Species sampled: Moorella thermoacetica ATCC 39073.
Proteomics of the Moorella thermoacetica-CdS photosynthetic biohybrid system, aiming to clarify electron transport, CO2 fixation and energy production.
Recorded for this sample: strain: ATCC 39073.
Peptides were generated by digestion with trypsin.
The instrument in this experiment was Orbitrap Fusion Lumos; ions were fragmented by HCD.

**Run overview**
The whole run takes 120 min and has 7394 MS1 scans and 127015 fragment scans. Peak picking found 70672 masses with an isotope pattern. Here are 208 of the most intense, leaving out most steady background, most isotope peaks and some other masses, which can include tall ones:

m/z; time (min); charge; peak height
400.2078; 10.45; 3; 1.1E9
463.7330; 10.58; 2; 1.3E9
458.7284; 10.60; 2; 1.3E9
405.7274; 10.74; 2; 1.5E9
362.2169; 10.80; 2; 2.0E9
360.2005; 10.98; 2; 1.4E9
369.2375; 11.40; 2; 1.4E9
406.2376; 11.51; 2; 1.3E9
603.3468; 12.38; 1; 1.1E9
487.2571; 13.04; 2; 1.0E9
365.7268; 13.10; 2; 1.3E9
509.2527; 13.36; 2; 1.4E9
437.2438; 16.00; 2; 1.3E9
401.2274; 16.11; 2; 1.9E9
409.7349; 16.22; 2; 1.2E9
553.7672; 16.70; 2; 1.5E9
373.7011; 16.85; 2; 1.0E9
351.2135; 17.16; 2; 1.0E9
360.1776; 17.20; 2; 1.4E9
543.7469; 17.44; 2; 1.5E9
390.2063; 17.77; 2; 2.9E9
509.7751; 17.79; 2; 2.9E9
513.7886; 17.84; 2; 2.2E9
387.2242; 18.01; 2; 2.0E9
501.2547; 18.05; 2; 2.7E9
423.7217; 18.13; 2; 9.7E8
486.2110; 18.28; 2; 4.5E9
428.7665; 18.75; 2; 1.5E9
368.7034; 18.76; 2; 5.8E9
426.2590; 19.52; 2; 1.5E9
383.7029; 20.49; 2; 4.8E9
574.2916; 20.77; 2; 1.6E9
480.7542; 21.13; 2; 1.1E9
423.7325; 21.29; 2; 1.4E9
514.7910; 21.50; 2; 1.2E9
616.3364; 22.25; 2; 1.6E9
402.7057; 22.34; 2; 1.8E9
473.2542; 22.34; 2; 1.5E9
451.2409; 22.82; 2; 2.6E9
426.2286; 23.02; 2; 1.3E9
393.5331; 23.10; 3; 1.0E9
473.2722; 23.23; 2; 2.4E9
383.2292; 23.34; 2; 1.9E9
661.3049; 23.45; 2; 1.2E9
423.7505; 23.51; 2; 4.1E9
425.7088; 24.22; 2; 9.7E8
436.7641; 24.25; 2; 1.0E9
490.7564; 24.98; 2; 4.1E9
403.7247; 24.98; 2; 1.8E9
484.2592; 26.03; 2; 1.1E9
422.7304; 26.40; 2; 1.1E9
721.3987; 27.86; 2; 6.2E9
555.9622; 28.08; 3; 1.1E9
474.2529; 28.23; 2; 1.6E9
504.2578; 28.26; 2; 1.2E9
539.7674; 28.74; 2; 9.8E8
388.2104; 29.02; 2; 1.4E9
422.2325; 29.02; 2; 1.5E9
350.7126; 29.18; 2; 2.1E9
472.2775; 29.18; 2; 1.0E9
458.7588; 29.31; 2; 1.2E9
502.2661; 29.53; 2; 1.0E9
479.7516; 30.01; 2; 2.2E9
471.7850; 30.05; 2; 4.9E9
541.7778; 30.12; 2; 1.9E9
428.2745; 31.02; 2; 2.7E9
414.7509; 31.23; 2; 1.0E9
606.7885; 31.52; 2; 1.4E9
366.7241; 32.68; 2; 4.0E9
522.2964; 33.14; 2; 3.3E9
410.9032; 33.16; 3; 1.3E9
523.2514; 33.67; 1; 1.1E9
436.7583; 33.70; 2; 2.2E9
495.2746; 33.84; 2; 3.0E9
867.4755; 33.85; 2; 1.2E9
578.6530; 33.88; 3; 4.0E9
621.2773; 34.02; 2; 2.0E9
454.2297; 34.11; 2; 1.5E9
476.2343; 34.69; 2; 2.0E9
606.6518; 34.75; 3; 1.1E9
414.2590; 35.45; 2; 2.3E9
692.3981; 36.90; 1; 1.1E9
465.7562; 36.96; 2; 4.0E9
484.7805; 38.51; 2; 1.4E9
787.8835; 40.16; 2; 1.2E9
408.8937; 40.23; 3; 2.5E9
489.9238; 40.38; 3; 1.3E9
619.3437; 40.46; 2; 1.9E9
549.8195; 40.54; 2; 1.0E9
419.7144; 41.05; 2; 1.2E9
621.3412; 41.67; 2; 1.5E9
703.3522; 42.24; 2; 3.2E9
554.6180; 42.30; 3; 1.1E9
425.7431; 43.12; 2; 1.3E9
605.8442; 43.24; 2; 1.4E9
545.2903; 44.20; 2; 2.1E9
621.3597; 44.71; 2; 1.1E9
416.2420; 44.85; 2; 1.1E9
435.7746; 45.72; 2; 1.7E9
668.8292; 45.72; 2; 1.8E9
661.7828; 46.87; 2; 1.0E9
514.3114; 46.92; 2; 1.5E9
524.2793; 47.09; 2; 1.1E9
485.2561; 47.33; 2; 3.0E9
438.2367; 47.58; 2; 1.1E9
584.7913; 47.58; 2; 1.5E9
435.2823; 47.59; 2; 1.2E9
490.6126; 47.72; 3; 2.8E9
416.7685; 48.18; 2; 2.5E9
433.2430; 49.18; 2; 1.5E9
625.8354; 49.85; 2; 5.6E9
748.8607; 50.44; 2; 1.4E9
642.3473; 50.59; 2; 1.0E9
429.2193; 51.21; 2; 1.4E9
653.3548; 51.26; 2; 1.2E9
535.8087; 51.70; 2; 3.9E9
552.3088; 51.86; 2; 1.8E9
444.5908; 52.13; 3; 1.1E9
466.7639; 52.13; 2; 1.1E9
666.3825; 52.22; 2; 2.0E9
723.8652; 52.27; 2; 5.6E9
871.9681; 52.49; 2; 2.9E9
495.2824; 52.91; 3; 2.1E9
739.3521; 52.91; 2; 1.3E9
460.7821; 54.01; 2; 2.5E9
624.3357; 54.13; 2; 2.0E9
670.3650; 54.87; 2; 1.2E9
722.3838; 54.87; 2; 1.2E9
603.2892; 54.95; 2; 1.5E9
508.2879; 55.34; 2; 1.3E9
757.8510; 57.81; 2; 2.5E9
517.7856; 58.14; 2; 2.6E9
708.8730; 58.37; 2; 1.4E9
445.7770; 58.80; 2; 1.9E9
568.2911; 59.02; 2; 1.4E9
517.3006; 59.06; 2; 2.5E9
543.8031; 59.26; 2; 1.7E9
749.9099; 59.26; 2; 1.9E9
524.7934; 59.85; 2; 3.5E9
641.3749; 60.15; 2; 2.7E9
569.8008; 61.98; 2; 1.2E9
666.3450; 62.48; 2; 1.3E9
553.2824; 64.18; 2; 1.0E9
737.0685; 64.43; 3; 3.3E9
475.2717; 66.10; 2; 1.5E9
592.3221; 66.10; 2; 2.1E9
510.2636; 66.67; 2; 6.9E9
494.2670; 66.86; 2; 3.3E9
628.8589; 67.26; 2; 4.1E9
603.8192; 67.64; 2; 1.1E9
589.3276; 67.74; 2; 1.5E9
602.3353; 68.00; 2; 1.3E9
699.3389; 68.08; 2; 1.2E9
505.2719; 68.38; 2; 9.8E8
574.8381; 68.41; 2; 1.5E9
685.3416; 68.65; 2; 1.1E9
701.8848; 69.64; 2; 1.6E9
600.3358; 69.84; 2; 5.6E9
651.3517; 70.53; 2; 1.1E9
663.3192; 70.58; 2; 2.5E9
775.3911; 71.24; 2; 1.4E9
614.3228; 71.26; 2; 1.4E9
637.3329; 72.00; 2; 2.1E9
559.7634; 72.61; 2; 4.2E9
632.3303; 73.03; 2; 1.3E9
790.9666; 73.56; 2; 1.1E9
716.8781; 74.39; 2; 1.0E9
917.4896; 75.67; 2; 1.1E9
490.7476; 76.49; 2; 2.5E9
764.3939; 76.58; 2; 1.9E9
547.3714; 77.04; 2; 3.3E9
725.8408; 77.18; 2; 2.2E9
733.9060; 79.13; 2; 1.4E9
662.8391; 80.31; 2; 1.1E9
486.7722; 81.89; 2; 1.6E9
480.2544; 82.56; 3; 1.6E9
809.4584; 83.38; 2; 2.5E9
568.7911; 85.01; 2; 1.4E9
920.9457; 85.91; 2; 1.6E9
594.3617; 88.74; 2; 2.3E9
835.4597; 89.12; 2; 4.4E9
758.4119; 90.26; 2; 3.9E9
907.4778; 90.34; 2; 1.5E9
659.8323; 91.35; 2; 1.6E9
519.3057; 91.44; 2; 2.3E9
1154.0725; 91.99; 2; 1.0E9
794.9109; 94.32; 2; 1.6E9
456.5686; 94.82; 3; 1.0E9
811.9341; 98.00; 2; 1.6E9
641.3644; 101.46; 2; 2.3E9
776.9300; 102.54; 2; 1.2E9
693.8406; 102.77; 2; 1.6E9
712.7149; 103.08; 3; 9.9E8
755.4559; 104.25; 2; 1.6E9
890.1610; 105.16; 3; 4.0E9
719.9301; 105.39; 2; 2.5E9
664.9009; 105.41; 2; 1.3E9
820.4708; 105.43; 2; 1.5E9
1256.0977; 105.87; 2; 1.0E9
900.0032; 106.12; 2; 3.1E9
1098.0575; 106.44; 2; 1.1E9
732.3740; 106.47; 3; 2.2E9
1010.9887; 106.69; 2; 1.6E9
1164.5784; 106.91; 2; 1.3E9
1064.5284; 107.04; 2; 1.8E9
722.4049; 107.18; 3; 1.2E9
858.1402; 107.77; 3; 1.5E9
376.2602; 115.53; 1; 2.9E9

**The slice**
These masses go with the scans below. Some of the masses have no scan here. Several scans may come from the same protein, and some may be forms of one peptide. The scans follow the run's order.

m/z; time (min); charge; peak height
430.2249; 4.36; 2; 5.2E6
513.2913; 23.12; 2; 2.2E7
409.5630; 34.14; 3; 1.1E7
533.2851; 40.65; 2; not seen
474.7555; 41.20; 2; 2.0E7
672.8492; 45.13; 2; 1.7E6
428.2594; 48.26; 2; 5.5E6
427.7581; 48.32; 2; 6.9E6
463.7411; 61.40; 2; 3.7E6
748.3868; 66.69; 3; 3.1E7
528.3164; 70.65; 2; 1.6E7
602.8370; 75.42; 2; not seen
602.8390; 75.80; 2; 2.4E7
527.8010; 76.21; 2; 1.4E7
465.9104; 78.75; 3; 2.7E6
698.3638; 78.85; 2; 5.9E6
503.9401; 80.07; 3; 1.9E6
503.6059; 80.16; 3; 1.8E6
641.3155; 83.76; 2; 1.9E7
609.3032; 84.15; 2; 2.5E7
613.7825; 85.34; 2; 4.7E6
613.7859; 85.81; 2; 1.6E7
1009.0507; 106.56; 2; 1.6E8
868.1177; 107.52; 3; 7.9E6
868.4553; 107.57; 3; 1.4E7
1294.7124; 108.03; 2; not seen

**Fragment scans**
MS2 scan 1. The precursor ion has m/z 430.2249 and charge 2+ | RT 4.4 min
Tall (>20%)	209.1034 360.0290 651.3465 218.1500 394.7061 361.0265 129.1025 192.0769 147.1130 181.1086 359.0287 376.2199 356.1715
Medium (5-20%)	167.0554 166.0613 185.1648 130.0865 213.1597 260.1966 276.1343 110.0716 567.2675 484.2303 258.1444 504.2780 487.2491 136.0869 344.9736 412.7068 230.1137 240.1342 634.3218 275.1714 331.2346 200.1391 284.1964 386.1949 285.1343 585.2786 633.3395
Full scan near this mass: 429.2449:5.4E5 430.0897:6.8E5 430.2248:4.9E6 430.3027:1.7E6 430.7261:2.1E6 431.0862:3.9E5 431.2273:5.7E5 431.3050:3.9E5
Likeliest peptide: AHFQTQK 0.99
Source protein: Uncharacterized protein (Moth_1746, Q2RHP2)
Identified fragments:
147.1130 → y1 +K
275.1714 → y2 +Q
376.2199 → y3 +T
504.2780 → y4 +Q
651.3465 → y5 +F
394.7061 → y6++ +H
209.1034 → b2 +AH
356.1715 → b3 +F
484.2303 → b4 +Q
585.2786 → b5 +T
129.1025 → y1-H2O
130.0865 → y1-NH3
258.1444 → y2-NH3
487.2491 → y4-NH3
633.3395 → y5-H2O
634.3218 → y5-NH3
386.1949 → y6-NH3++
567.2675 → b5-H2O
181.1086 → a2
230.1137 → internal QT
276.1343 → internal FQ
285.1343 → internal HF
110.0716 → immonium H

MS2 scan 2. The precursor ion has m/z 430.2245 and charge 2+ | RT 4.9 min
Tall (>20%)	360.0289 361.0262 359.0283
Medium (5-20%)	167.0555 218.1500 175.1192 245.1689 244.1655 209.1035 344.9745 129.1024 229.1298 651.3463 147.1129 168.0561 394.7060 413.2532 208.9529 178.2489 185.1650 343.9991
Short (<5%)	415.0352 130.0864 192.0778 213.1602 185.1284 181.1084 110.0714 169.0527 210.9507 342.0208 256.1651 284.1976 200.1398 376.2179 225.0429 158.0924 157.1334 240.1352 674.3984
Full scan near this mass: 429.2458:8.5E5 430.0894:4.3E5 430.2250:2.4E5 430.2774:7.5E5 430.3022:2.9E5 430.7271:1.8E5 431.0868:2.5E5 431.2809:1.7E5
Same precursor as scan 1 and at about the same time. Shared peaks include scan 1's b2, y1, y3, y5 and y6++.
Likeliest peptide: AHFQTQK 0.90
Source protein: Uncharacterized protein (Moth_1746, Q2RHP2)
Identified fragments:
147.1129 → y1 +K
376.2179 → y3 +TQ
651.3463 → y5 +FQ
394.7060 → y6++ +H
209.1035 → b2 +AH
129.1024 → y1-H2O
130.0864 → y1-NH3
181.1084 → a2
110.0714 → immonium H

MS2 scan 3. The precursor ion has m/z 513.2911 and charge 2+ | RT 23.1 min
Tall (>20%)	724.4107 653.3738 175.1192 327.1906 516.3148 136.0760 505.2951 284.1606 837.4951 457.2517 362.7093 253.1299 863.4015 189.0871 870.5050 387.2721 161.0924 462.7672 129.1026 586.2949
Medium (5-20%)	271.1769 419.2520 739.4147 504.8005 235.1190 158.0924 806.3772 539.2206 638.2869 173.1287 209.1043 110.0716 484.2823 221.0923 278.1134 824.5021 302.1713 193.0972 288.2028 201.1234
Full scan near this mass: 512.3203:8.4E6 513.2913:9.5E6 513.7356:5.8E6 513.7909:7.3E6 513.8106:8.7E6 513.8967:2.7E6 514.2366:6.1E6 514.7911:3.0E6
Likeliest peptide: TSLAHEVLR 0.99
Source protein: Uncharacterized protein (Moth_1746, Q2RHP2)
Identified fragments:
175.1192 → y1 +R
288.2028 → y2 +L
387.2721 → y3 +V
516.3148 → y4 +E
653.3738 → y5 +H
327.1906 → y5++
724.4107 → y6 +A
362.7093 → y6++
837.4951 → y7 +L
419.2520 → y7++
462.7672 → y8++ +S
189.0871 → b2 +TS
302.1713 → b3 +L
158.0924 → y1-NH3
271.1769 → y2-NH3
284.1606 → b3-H2O
161.0924 → a2
173.1287 → internal SL-CO
201.1234 → internal SL
209.1043 → internal AH
110.0716 → immonium H
Apparently also in the isolation window: YGGYEGPAGR/2 at m/z 513.74, with b2 221.0923, b3 278.1134, y5 457.2517, y6 586.2949, y8 806.3772, y9 863.4015

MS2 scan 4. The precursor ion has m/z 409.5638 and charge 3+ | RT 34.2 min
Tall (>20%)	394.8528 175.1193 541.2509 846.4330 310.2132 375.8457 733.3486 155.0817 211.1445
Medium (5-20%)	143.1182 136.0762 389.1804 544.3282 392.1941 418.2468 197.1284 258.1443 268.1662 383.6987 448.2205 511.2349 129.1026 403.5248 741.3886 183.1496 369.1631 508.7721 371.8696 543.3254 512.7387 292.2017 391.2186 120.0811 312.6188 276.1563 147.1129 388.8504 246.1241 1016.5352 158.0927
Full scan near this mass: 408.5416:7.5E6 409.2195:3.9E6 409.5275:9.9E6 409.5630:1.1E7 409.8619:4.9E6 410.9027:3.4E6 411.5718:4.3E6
Likeliest peptide: LPGILADRDEK 0.99
Source protein: Uncharacterized protein (Moth_1746, Q2RHP2)
Identified fragments:
147.1129 → y1 +K
276.1563 → y2 +E
733.3486 → y6
846.4330 → y7 +L
1016.5352 → y9 +GI
508.7721 → y9++
371.8696 → y10+++ +P
211.1445 → b2 +LP
268.1662 → b3 +G
129.1026 → y1-H2O
258.1443 → y2-H2O
183.1496 → a2

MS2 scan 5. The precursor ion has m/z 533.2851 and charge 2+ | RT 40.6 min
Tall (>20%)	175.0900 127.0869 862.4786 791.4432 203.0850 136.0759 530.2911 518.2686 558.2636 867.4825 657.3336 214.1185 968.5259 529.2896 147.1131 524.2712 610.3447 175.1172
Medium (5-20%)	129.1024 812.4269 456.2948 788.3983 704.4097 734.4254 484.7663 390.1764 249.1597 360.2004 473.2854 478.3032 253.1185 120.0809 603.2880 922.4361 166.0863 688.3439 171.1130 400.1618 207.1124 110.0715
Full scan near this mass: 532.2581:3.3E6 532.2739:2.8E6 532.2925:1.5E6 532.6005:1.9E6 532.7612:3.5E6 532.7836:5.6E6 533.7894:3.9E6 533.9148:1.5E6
Likeliest peptide: AMAGGAQFAIK isolated at M+1 0.99
Source protein: Uncharacterized protein (Moth_1746, Q2RHP2)
Identified fragments:
147.1131 → y1 +K
478.3032 → y4 +FAI
734.4254 → y7 +GAQ
791.4432 → y8 +G
862.4786 → y9 +A
203.0850 → b2 +AM
129.1024 → y1-H2O
175.0900 → a2
524.2712 → precursor-NH3++
120.0809 → immonium F

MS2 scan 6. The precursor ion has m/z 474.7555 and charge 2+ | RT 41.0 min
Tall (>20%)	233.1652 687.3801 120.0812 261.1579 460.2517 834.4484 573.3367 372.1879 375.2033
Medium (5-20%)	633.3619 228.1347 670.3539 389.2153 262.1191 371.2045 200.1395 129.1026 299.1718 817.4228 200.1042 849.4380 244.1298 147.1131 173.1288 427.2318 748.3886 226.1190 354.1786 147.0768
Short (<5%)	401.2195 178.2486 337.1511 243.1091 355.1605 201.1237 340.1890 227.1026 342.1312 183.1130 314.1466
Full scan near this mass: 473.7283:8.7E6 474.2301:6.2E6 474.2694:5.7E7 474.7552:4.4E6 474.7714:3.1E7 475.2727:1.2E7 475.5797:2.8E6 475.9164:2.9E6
Likeliest peptide: VTDPEIFK 0.99
Source protein: Uncharacterized protein (Moth_1746, Q2RHP2)
Identified fragments:
147.1131 → y1 +K
633.3619 → y5
748.3886 → y6 +D
849.4380 → y7 +T
201.1237 → b2 +VT
129.1026 → y1-H2O
183.1130 → b2-H2O
173.1288 → a2
120.0812 → immonium F
Apparently also in the isolation window: LFNLAQNK/2 at m/z 474.27, with b2 261.1579, b3 375.2033, y3 389.2153, y4 460.2517, y5 573.3367, b6 687.3801, y7 834.4484

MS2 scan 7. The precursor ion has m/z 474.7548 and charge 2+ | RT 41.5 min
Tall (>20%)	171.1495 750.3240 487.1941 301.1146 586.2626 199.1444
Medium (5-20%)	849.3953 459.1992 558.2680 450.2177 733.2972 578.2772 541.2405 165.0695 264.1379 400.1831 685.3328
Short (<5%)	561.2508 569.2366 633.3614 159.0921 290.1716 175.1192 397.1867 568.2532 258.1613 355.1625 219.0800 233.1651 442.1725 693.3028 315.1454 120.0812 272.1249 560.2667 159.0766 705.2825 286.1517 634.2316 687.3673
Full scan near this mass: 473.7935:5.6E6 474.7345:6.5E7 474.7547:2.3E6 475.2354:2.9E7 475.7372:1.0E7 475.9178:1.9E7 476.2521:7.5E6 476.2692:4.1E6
Likeliest peptide: VTDPEIFK 0.60
Source protein: Uncharacterized protein (Moth_1746, Q2RHP2), if the peptide is right
Identified fragments:
633.3614 → y5
120.0812 → immonium F

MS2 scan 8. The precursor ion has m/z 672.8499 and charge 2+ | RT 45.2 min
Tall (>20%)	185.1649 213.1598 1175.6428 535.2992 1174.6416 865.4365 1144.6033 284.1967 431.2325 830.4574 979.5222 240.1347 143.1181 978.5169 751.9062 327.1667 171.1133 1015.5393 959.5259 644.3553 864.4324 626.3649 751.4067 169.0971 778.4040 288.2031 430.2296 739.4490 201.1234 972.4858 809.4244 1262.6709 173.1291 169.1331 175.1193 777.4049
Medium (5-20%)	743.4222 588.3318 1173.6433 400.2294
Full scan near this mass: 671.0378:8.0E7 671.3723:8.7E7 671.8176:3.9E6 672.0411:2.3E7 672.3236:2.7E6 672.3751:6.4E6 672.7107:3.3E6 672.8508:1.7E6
Likeliest peptide: LSEGQSVMLAGPR 0.90
Source protein: Uncharacterized protein (Moth_1746, Q2RHP2)
Identified fragments:
175.1193 → y1 +R
400.2294 → y4 +AGP
644.3553 → y6 +ML
743.4222 → y7 +V
830.4574 → y8 +S
1015.5393 → y10 +GQ
201.1234 → b2 +LS
173.1291 → a2

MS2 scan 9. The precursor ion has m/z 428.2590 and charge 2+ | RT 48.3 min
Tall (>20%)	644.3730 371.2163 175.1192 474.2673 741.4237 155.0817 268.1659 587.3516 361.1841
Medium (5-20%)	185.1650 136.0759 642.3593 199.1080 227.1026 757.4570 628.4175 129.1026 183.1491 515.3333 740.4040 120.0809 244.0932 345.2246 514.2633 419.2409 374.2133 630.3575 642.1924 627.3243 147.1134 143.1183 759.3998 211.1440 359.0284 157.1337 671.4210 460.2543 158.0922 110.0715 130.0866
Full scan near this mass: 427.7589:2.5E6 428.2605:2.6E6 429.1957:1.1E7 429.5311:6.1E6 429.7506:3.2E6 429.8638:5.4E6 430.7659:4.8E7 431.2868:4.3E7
Likeliest peptide: LPGILADR isolated at M+1 0.99
Source protein: Uncharacterized protein (Moth_1746, Q2RHP2)
Identified fragments:
175.1192 → y1 +R
361.1841 → y3 +AD
474.2673 → y4 +L
587.3516 → y5 +I
644.3730 → y6 +G
741.4237 → y7 +P
371.2163 → y7++
211.1440 → b2 +LP
268.1659 → b3 +G
158.0922 → y1-NH3
183.1491 → a2
419.2409 → precursor-NH3++
155.0817 → internal PG

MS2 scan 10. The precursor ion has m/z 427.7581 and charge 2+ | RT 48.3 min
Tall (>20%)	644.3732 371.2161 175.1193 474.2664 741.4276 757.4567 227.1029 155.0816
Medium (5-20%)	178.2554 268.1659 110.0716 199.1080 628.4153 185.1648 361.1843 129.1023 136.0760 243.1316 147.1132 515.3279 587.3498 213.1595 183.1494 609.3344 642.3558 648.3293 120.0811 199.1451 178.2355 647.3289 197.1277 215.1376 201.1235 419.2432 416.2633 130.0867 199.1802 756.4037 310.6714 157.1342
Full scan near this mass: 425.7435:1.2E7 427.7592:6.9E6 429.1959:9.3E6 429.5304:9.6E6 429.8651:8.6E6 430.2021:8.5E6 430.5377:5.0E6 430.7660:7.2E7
Compared with scan 4, this peptide measures about 372.17 Da lighter. Recurring here: that scan's b3. Shifted by that mass: scan 4's y6 to 361.1843 (y3 here), y7 to 474.2664 (y4 here), y9 to 644.3732 (y6 here).
Likeliest peptide: LPGILADR 0.99
Source protein: Uncharacterized protein (Moth_1746, Q2RHP2)
Identified fragments:
175.1193 → y1 +R
361.1843 → y3 +AD
474.2664 → y4 +L
587.3498 → y5 +I
644.3732 → y6 +G
741.4276 → y7 +P
371.2161 → y7++
268.1659 → b3 +LPG
183.1494 → a2
419.2432 → precursor-NH3++
155.0816 → internal PG

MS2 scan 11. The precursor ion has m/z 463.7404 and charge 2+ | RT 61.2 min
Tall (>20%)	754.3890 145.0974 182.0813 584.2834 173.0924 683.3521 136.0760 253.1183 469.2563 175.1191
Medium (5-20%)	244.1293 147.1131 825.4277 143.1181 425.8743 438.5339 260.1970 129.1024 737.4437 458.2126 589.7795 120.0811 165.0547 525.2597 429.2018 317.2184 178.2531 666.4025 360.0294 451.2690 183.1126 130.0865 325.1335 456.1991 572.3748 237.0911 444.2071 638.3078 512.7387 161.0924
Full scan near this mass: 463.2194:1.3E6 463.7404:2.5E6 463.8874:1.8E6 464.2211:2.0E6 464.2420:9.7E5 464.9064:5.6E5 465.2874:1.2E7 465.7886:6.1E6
Likeliest peptide: TAAVDFFR 0.99
Source protein: Uncharacterized protein (Moth_1746, Q2RHP2)
Identified fragments:
175.1191 → y1 +R
469.2563 → y3 +FF
584.2834 → y4 +D
683.3521 → y5 +V
754.3890 → y6 +A
825.4277 → y7 +A
173.0924 → b2 +TA
244.1293 → b3 +A
145.0974 → a2
120.0811 → immonium F

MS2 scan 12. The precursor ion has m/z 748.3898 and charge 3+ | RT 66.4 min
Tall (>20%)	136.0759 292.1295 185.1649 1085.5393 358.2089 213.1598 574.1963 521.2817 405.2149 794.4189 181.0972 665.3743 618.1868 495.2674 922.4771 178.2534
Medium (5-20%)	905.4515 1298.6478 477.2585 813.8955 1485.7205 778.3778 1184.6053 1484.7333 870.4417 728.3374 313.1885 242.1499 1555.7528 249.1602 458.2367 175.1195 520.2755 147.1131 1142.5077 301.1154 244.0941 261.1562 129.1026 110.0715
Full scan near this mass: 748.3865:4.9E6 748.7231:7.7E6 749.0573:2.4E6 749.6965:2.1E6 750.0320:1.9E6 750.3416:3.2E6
Likeliest peptide: VLYQLAAGENVYQEGIHPNK 0.99
Source protein: Uncharacterized protein (Moth_1746, Q2RHP2)
Identified fragments:
147.1131 → y1 +K
261.1562 → y2 +N
358.2089 → y3 +P
495.2674 → y4 +H
665.3743 → y6 +GI
794.4189 → y7 +E
922.4771 → y8 +Q
1085.5393 → y9 +Y
1184.6053 → y10 +V
1298.6478 → y11 +N
1555.7528 → y14 +AGE
778.3778 → y14++
813.8955 → y15++ +A
870.4417 → y16++ +L
213.1598 → b2 +VL
129.1026 → y1-H2O
477.2585 → y4-H2O
905.4515 → y8-NH3
185.1649 → a2
242.1499 → internal QL
244.0941 → internal EN
292.1295 → internal YQ
301.1154 → internal GEN
313.1885 → internal QLA
405.2149 → internal LYQ
110.0715 → immonium H
136.0759 → immonium Y

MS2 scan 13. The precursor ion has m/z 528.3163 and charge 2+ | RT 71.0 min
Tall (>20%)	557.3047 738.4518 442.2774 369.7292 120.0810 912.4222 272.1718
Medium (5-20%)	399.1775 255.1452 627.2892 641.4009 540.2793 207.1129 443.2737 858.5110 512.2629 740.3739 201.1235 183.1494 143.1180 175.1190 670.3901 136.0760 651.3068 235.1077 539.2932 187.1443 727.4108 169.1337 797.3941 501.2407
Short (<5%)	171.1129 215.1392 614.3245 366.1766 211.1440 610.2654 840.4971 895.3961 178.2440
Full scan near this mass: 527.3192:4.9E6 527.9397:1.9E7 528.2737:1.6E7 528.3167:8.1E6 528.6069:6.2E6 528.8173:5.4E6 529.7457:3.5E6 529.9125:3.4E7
Likeliest peptide: GLFPLGGPVAK 0.90
Source protein: Uncharacterized protein (Moth_1746, Q2RHP2)
Identified fragments:
641.4009 → y7
738.4518 → y8 +P
369.7292 → y8++
171.1129 → b2 +GL
201.1235 → y2-NH3
143.1180 → a2
120.0810 → immonium F
Apparently also in the isolation window: FNHLDLGDIDGIPR/3 at m/z 527.94, with y1 175.1190, y2 272.1718, b3 399.1775, y4 442.2774, b4 512.2629, y5 557.3047, b5 627.2892, y6 670.3901, b6 740.3739, b7 797.3941, b8 912.4222

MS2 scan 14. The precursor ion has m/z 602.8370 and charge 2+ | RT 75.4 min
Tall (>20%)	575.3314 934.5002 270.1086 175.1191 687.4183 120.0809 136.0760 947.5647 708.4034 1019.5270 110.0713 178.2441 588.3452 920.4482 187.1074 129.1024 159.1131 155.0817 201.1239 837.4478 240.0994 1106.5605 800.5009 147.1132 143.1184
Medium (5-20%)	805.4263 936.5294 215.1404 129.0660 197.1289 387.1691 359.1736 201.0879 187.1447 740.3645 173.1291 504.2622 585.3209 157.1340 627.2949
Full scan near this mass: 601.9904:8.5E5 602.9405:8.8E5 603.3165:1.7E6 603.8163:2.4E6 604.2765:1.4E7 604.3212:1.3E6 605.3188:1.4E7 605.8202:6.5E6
Likeliest peptide: EQFIVSLVNR 0.99
Source protein: Uncharacterized protein (Moth_1746, Q2RHP2)
Identified fragments:
175.1191 → y1 +R
588.3452 → y5
687.4183 → y6 +V
800.5009 → y7 +I
947.5647 → y8 +F
240.0994 → b2-H2O
387.1691 → b3-H2O
120.0809 → immonium F

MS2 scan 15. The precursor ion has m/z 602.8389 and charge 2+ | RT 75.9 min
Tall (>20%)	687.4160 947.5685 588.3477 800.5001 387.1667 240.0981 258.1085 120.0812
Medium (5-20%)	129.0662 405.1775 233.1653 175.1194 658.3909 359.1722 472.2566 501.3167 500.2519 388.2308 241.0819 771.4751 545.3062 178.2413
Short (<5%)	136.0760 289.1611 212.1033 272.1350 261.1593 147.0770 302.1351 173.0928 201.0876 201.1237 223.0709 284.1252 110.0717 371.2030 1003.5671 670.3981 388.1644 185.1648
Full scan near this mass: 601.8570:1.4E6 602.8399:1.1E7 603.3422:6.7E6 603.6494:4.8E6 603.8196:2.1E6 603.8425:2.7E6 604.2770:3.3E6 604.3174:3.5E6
Same precursor as scan 14. Shared peaks include scan 14's y1, y5, y6, y7 and y8.
Likeliest peptide: EQFIVSLVNR 0.99
Source protein: Uncharacterized protein (Moth_1746, Q2RHP2)
Identified fragments:
175.1194 → y1 +R
289.1611 → y2 +N
388.2308 → y3 +V
501.3167 → y4 +L
588.3477 → y5 +S
687.4160 → y6 +V
800.5001 → y7 +I
947.5685 → y8 +F
258.1085 → b2 +EQ
405.1775 → b3 +F
272.1350 → y2-NH3
371.2030 → y3-NH3
240.0981 → b2-H2O
241.0819 → b2-NH3
387.1667 → b3-H2O
500.2519 → b4-H2O
201.1237 → internal SL
233.1653 → internal FI-CO
261.1593 → internal FI
120.0812 → immonium F

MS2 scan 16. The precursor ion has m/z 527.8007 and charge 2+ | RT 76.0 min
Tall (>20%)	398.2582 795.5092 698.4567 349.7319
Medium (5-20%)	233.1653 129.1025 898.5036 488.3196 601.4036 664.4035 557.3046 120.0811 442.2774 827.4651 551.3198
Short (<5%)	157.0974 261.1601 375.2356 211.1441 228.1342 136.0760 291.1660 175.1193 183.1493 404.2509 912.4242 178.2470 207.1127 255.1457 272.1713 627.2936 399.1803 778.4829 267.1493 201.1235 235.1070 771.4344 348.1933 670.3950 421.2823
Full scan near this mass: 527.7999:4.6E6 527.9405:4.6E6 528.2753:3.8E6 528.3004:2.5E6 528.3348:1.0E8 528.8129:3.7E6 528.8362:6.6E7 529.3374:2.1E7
Likeliest peptide: GVAYLFLGSK 0.99
Source protein: Uncharacterized protein (Moth_1746, Q2RHP2)
Identified fragments:
291.1660 → y3 +GSK
404.2509 → y4 +L
551.3198 → y5 +F
664.4035 → y6 +L
827.4651 → y7 +Y
898.5036 → y8 +A
157.0974 → b2 +GV
228.1342 → b3 +A
129.1025 → a2
120.0811 → immonium F
136.0760 → immonium Y
Apparently also in the isolation window: FNHLDLGDIDGIPR/3 at m/z 527.94, with y1 175.1193, y2 272.1713, b3 399.1803, y4 442.2774, y5 557.3046, b5 627.2936, b8 912.4242

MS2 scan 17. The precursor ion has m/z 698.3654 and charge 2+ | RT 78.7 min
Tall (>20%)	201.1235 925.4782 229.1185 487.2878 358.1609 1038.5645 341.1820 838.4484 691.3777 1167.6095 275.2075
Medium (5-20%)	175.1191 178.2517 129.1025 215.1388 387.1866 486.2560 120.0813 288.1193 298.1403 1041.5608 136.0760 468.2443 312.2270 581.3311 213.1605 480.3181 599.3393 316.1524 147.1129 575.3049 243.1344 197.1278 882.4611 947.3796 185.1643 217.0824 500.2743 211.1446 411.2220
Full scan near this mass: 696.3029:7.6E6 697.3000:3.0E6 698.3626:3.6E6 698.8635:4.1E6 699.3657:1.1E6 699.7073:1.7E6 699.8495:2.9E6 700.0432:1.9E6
Likeliest peptide: DLEISFGFPDKK 0.99
Source protein: Uncharacterized protein (Moth_1746, Q2RHP2)
Identified fragments:
147.1129 → y1 +K
275.2075 → y2 +K
487.2878 → y4 +PD
691.3777 → y6 +GF
838.4484 → y7 +F
925.4782 → y8 +S
1038.5645 → y9 +I
1167.6095 → y10 +E
229.1185 → b2 +DL
358.1609 → b3 +E
129.1025 → y1-H2O
575.3049 → y10-H2O++
201.1235 → a2
215.1388 → internal LE-CO
243.1344 → internal LE
341.1820 → internal PDK
120.0813 → immonium F

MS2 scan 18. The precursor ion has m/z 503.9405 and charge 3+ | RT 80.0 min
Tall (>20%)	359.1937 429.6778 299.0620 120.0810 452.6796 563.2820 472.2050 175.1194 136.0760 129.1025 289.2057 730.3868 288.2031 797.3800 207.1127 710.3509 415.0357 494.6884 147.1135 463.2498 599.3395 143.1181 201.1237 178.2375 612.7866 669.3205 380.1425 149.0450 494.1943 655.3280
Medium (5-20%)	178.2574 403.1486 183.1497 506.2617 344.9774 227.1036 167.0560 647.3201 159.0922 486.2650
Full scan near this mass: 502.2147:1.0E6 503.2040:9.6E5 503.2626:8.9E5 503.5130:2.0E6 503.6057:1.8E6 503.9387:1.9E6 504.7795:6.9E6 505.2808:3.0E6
Likeliest peptide: LKDLEISFGFPDK isolated at M+1 0.99
Source protein: Uncharacterized protein (Moth_1746, Q2RHP2)
Identified fragments:
147.1135 → y1 +K
359.1937 → y3 +PD
506.2617 → y4 +F
563.2820 → y5 +G
710.3509 → y6 +F
797.3800 → y7 +S
599.3395 → b5
129.1025 → y1-H2O
120.0810 → immonium F

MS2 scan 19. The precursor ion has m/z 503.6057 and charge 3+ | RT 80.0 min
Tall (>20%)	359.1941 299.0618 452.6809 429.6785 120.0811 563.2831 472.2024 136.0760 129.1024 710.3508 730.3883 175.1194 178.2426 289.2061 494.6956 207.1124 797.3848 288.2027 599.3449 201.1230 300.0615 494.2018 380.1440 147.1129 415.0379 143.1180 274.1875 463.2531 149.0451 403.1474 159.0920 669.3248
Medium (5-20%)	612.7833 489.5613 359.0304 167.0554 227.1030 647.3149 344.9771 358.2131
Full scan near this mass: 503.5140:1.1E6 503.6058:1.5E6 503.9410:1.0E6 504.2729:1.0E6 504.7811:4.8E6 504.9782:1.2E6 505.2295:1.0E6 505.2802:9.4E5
Likeliest peptide: LKDLEISFGFPDK 0.99
Source protein: Uncharacterized protein (Moth_1746, Q2RHP2)
Identified fragments:
147.1129 → y1 +K
359.1941 → y3 +PD
563.2831 → y5 +GF
710.3508 → y6 +F
797.3848 → y7 +S
599.3449 → b5
129.1024 → y1-H2O
120.0811 → immonium F

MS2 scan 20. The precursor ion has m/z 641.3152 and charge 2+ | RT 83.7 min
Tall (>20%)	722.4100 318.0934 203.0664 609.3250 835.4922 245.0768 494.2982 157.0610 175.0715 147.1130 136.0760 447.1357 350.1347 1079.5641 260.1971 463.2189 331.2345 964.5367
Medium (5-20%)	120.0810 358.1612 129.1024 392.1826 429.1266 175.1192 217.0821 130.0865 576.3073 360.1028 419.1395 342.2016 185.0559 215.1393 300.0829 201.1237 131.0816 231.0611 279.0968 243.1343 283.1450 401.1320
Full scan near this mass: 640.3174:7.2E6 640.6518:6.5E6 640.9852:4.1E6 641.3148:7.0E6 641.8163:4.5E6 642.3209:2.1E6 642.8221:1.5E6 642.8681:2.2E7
Likeliest peptide: SDDELLDYALK 0.99
Source protein: Uncharacterized protein (Moth_1746, Q2RHP2)
Identified fragments:
147.1130 → y1 +K
260.1971 → y2 +L
331.2345 → y3 +A
494.2982 → y4 +Y
609.3250 → y5 +D
722.4100 → y6 +L
835.4922 → y7 +L
964.5367 → y8 +E
1079.5641 → y9 +D
203.0664 → b2 +SD
318.0934 → b3 +D
447.1357 → b4 +E
129.1024 → y1-H2O
130.0865 → y1-NH3
185.0559 → b2-H2O
300.0829 → b3-H2O
429.1266 → b4-H2O
175.0715 → a2
419.1395 → a4
215.1393 → internal EL-CO
217.0821 → internal DE-CO
231.0611 → internal DD
243.1343 → internal EL
245.0768 → internal DE
279.0968 → internal DY
342.2016 → internal LLD
350.1347 → internal DYA
358.1612 → internal DEL
360.1028 → internal DDE
392.1826 → internal LDY
463.2189 → internal LDYA
136.0760 → immonium Y

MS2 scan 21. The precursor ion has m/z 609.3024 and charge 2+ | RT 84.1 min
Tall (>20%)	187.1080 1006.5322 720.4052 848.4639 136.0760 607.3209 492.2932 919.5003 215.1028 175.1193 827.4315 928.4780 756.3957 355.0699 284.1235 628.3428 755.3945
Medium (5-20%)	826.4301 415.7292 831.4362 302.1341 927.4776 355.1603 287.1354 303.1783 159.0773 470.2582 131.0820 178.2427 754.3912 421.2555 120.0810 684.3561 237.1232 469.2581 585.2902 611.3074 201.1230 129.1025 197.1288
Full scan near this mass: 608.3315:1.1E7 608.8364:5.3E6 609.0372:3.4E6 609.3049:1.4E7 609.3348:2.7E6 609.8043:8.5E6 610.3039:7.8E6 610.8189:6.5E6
Relative to scan 11, the neutral mass is about 291.12 Da heavier. The peaks in common include scan 11's y1, y3 and y6.
Likeliest peptide: GAYTAAVDFFR 0.90
Source protein: Uncharacterized protein (Moth_1746, Q2RHP2)
Identified fragments:
175.1193 → y1 +R
469.2581 → y3 +FF
754.3912 → y6 +AVD
120.0810 → immonium F
136.0760 → immonium Y

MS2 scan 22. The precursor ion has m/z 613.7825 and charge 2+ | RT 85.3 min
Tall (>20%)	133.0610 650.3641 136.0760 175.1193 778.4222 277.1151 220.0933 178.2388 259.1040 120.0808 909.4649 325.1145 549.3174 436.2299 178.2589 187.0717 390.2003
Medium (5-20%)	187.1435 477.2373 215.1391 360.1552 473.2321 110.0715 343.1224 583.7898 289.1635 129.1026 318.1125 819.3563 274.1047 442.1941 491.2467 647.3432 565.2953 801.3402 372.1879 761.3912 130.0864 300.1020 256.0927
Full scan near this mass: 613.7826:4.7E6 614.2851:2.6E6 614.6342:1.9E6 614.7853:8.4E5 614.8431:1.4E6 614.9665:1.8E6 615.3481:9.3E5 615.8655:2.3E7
Likeliest peptide: EGMMQTLFGGR 0.90
Source protein: Uncharacterized protein (Moth_1746, Q2RHP2)
Identified fragments:
175.1193 → y1 +R
289.1635 → y3 +GG
436.2299 → y4 +F
549.3174 → y5 +L
650.3641 → y6 +T
778.4222 → y7 +Q
909.4649 → y8 +M
187.0717 → b2 +EG
318.1125 → b3 +M
761.3912 → y7-NH3
300.1020 → b3-H2O
120.0808 → immonium F

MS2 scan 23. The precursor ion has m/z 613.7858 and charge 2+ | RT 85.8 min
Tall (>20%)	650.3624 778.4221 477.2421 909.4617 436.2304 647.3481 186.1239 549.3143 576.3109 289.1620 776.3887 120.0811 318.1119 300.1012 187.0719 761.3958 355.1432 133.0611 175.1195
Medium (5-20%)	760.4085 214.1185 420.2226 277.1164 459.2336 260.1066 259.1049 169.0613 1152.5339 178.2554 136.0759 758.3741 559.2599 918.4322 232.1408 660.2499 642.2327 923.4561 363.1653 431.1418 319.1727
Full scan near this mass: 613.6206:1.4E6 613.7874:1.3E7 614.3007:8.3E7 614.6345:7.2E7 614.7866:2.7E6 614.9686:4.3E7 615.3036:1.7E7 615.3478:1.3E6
Same precursor as scan 22 and at about the same time. Recurring here: scan 22's b3, y1, y3, y4, y5, y6, y7 and y8.
Likeliest peptide: EGMMQTLFGGR 0.99
Source protein: Uncharacterized protein (Moth_1746, Q2RHP2)
Identified fragments:
175.1195 → y1 +R
232.1408 → y2 +G
289.1620 → y3 +G
436.2304 → y4 +F
549.3143 → y5 +L
650.3624 → y6 +T
778.4221 → y7 +Q
909.4617 → y8 +M
187.0719 → b2 +EG
318.1119 → b3 +M
760.4085 → y7-H2O
761.3958 → y7-NH3
169.0613 → b2-H2O
300.1012 → b3-H2O
431.1418 → b4-H2O
660.2499 → b6-H2O
260.1066 → internal MQ
120.0811 → immonium F

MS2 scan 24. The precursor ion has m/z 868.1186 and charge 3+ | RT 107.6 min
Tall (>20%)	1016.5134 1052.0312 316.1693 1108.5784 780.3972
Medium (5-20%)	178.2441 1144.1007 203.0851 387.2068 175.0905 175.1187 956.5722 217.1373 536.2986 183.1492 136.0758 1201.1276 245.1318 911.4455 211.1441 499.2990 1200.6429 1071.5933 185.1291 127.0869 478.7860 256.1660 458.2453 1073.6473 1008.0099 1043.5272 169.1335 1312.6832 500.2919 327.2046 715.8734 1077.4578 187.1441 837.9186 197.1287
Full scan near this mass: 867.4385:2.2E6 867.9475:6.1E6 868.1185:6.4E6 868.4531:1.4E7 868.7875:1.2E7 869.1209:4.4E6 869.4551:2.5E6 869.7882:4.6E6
Likeliest peptide: AMLALAPIFDEMLDDLSTRPQVR 0.99
Source protein: Uncharacterized protein (Moth_1746, Q2RHP2)
Identified fragments:
175.1187 → y1 +R
499.2990 → y4 +PQV
956.5722 → y8
478.7860 → y8++
1071.5933 → y9 +D
536.2986 → y9++
715.8734 → y12++ +MLD
780.3972 → y13++ +E
837.9186 → y14++ +D
911.4455 → y15++ +F
1016.5134 → y17++ +PI
1052.0312 → y18++ +A
1108.5784 → y19++ +L
1144.1007 → y20++ +A
1200.6429 → y21++ +L
203.0851 → b2 +AM
316.1693 → b3 +L
387.2068 → b4 +A
500.2919 → b5 +L
1043.5272 → b19-H2O++
175.0905 → a2
183.1492 → internal PI-CO
185.1291 → internal LA
211.1441 → internal PI
217.1373 → internal ML-CO
245.1318 → internal ML
256.1660 → internal ALA

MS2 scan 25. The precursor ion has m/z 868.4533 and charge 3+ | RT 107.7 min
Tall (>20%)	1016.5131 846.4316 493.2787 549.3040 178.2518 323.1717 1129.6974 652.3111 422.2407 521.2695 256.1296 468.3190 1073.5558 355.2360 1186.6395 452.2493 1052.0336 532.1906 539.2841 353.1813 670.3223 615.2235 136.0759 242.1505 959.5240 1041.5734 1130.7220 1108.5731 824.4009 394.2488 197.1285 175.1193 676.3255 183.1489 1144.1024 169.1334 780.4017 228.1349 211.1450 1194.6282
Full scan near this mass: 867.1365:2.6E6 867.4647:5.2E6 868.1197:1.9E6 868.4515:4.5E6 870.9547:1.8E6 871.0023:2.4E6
Likeliest peptide: AMLALAPIFDEMLDDLSTRPQVR isolated at M+1 0.90
Source protein: Uncharacterized protein (Moth_1746, Q2RHP2)
Identified fragments:
175.1193 → y1 +R
422.2407 → y7++
1186.6395 → y10 +DDL
780.4017 → y13++ +EML
1016.5131 → y17++
1052.0336 → y18++ +A
1108.5731 → y19++ +L
1144.1024 → y20++ +A

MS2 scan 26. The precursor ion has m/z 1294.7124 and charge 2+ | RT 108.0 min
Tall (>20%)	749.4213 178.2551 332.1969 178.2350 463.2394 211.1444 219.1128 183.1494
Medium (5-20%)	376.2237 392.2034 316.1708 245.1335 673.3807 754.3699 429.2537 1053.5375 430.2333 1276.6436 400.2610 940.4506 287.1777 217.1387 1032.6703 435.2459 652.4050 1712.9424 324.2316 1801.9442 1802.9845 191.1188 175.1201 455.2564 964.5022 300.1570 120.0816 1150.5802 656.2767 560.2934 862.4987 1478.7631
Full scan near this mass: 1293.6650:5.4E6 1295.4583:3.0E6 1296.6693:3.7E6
Likeliest peptide: FAIMLPIPIIAEDDWIPYITQK isolated at M+1 0.90
Source protein: Uncharacterized protein (Moth_1746, Q2RHP2)
Identified fragments:
376.2237 → y3 +TQK
749.4213 → y6 +PYI
862.4987 → y7 +I
1801.9442 → y15
219.1128 → b2 +FA
332.1969 → b3 +I
463.2394 → b4 +M
673.3807 → b6 +LP
191.1188 → a2
435.2459 → a4
316.1708 → internal AIM
324.2316 → internal LPI
429.2537 → internal AIML
120.0816 → immonium F

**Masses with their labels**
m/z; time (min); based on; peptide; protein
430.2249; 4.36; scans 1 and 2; AHFQTQK; Uncharacterized protein (Q2RHP2)
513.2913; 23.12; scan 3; TSLAHEVLR; Uncharacterized protein (Q2RHP2)
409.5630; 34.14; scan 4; LPGILADRDEK; Uncharacterized protein (Q2RHP2)
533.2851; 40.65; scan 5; AMAGGAQFAIK isolated at M+1; Uncharacterized protein (Q2RHP2)
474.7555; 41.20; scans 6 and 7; VTDPEIFK; Uncharacterized protein (Q2RHP2)
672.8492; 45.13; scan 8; LSEGQSVMLAGPR; Uncharacterized protein (Q2RHP2)
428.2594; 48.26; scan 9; LPGILADR isolated at M+1; Uncharacterized protein (Q2RHP2)
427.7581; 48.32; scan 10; LPGILADR; Uncharacterized protein (Q2RHP2)
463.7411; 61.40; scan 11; TAAVDFFR; Uncharacterized protein (Q2RHP2)
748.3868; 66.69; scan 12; VLYQLAAGENVYQEGIHPNK; Uncharacterized protein (Q2RHP2)
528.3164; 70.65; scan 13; GLFPLGGPVAK; Uncharacterized protein (Q2RHP2)
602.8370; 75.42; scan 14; EQFIVSLVNR; Uncharacterized protein (Q2RHP2)
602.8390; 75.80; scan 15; EQFIVSLVNR; Uncharacterized protein (Q2RHP2)
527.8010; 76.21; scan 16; GVAYLFLGSK; Uncharacterized protein (Q2RHP2)
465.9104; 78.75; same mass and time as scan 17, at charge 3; DLEISFGFPDKK; Uncharacterized protein (Q2RHP2)
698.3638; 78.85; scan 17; DLEISFGFPDKK; Uncharacterized protein (Q2RHP2)
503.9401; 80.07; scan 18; LKDLEISFGFPDK isolated at M+1; Uncharacterized protein (Q2RHP2)
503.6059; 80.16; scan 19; LKDLEISFGFPDK; Uncharacterized protein (Q2RHP2)
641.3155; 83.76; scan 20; SDDELLDYALK; Uncharacterized protein (Q2RHP2)
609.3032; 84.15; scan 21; GAYTAAVDFFR; Uncharacterized protein (Q2RHP2)
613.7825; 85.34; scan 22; EGMMQTLFGGR; Uncharacterized protein (Q2RHP2)
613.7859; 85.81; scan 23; EGMMQTLFGGR; Uncharacterized protein (Q2RHP2)
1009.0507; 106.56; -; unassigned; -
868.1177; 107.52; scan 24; AMLALAPIFDEMLDDLSTRPQVR; Uncharacterized protein (Q2RHP2)
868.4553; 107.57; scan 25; AMLALAPIFDEMLDDLSTRPQVR isolated at M+1; Uncharacterized protein (Q2RHP2)
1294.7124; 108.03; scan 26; FAIMLPIPIIAEDDWIPYITQK isolated at M+1; Uncharacterized protein (Q2RHP2)

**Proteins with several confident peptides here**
- Scans 1, 2, 3, 4, 5, 6, 8, 9, 10, 11, 12, 13, 14, 15, 16, 17, 18, 19, 20, 21, 22, 23, 24, 25 and 26: 19 peptides of Uncharacterized protein (Moth_1746, Q2RHP2). These scans cover residues 4-14, 21-43, 48-56, 62-72, 107-153, 168-175, 179-206, 213-234, 292-314 and 316-335 of its 373 residues. Scan 7 may belong here too.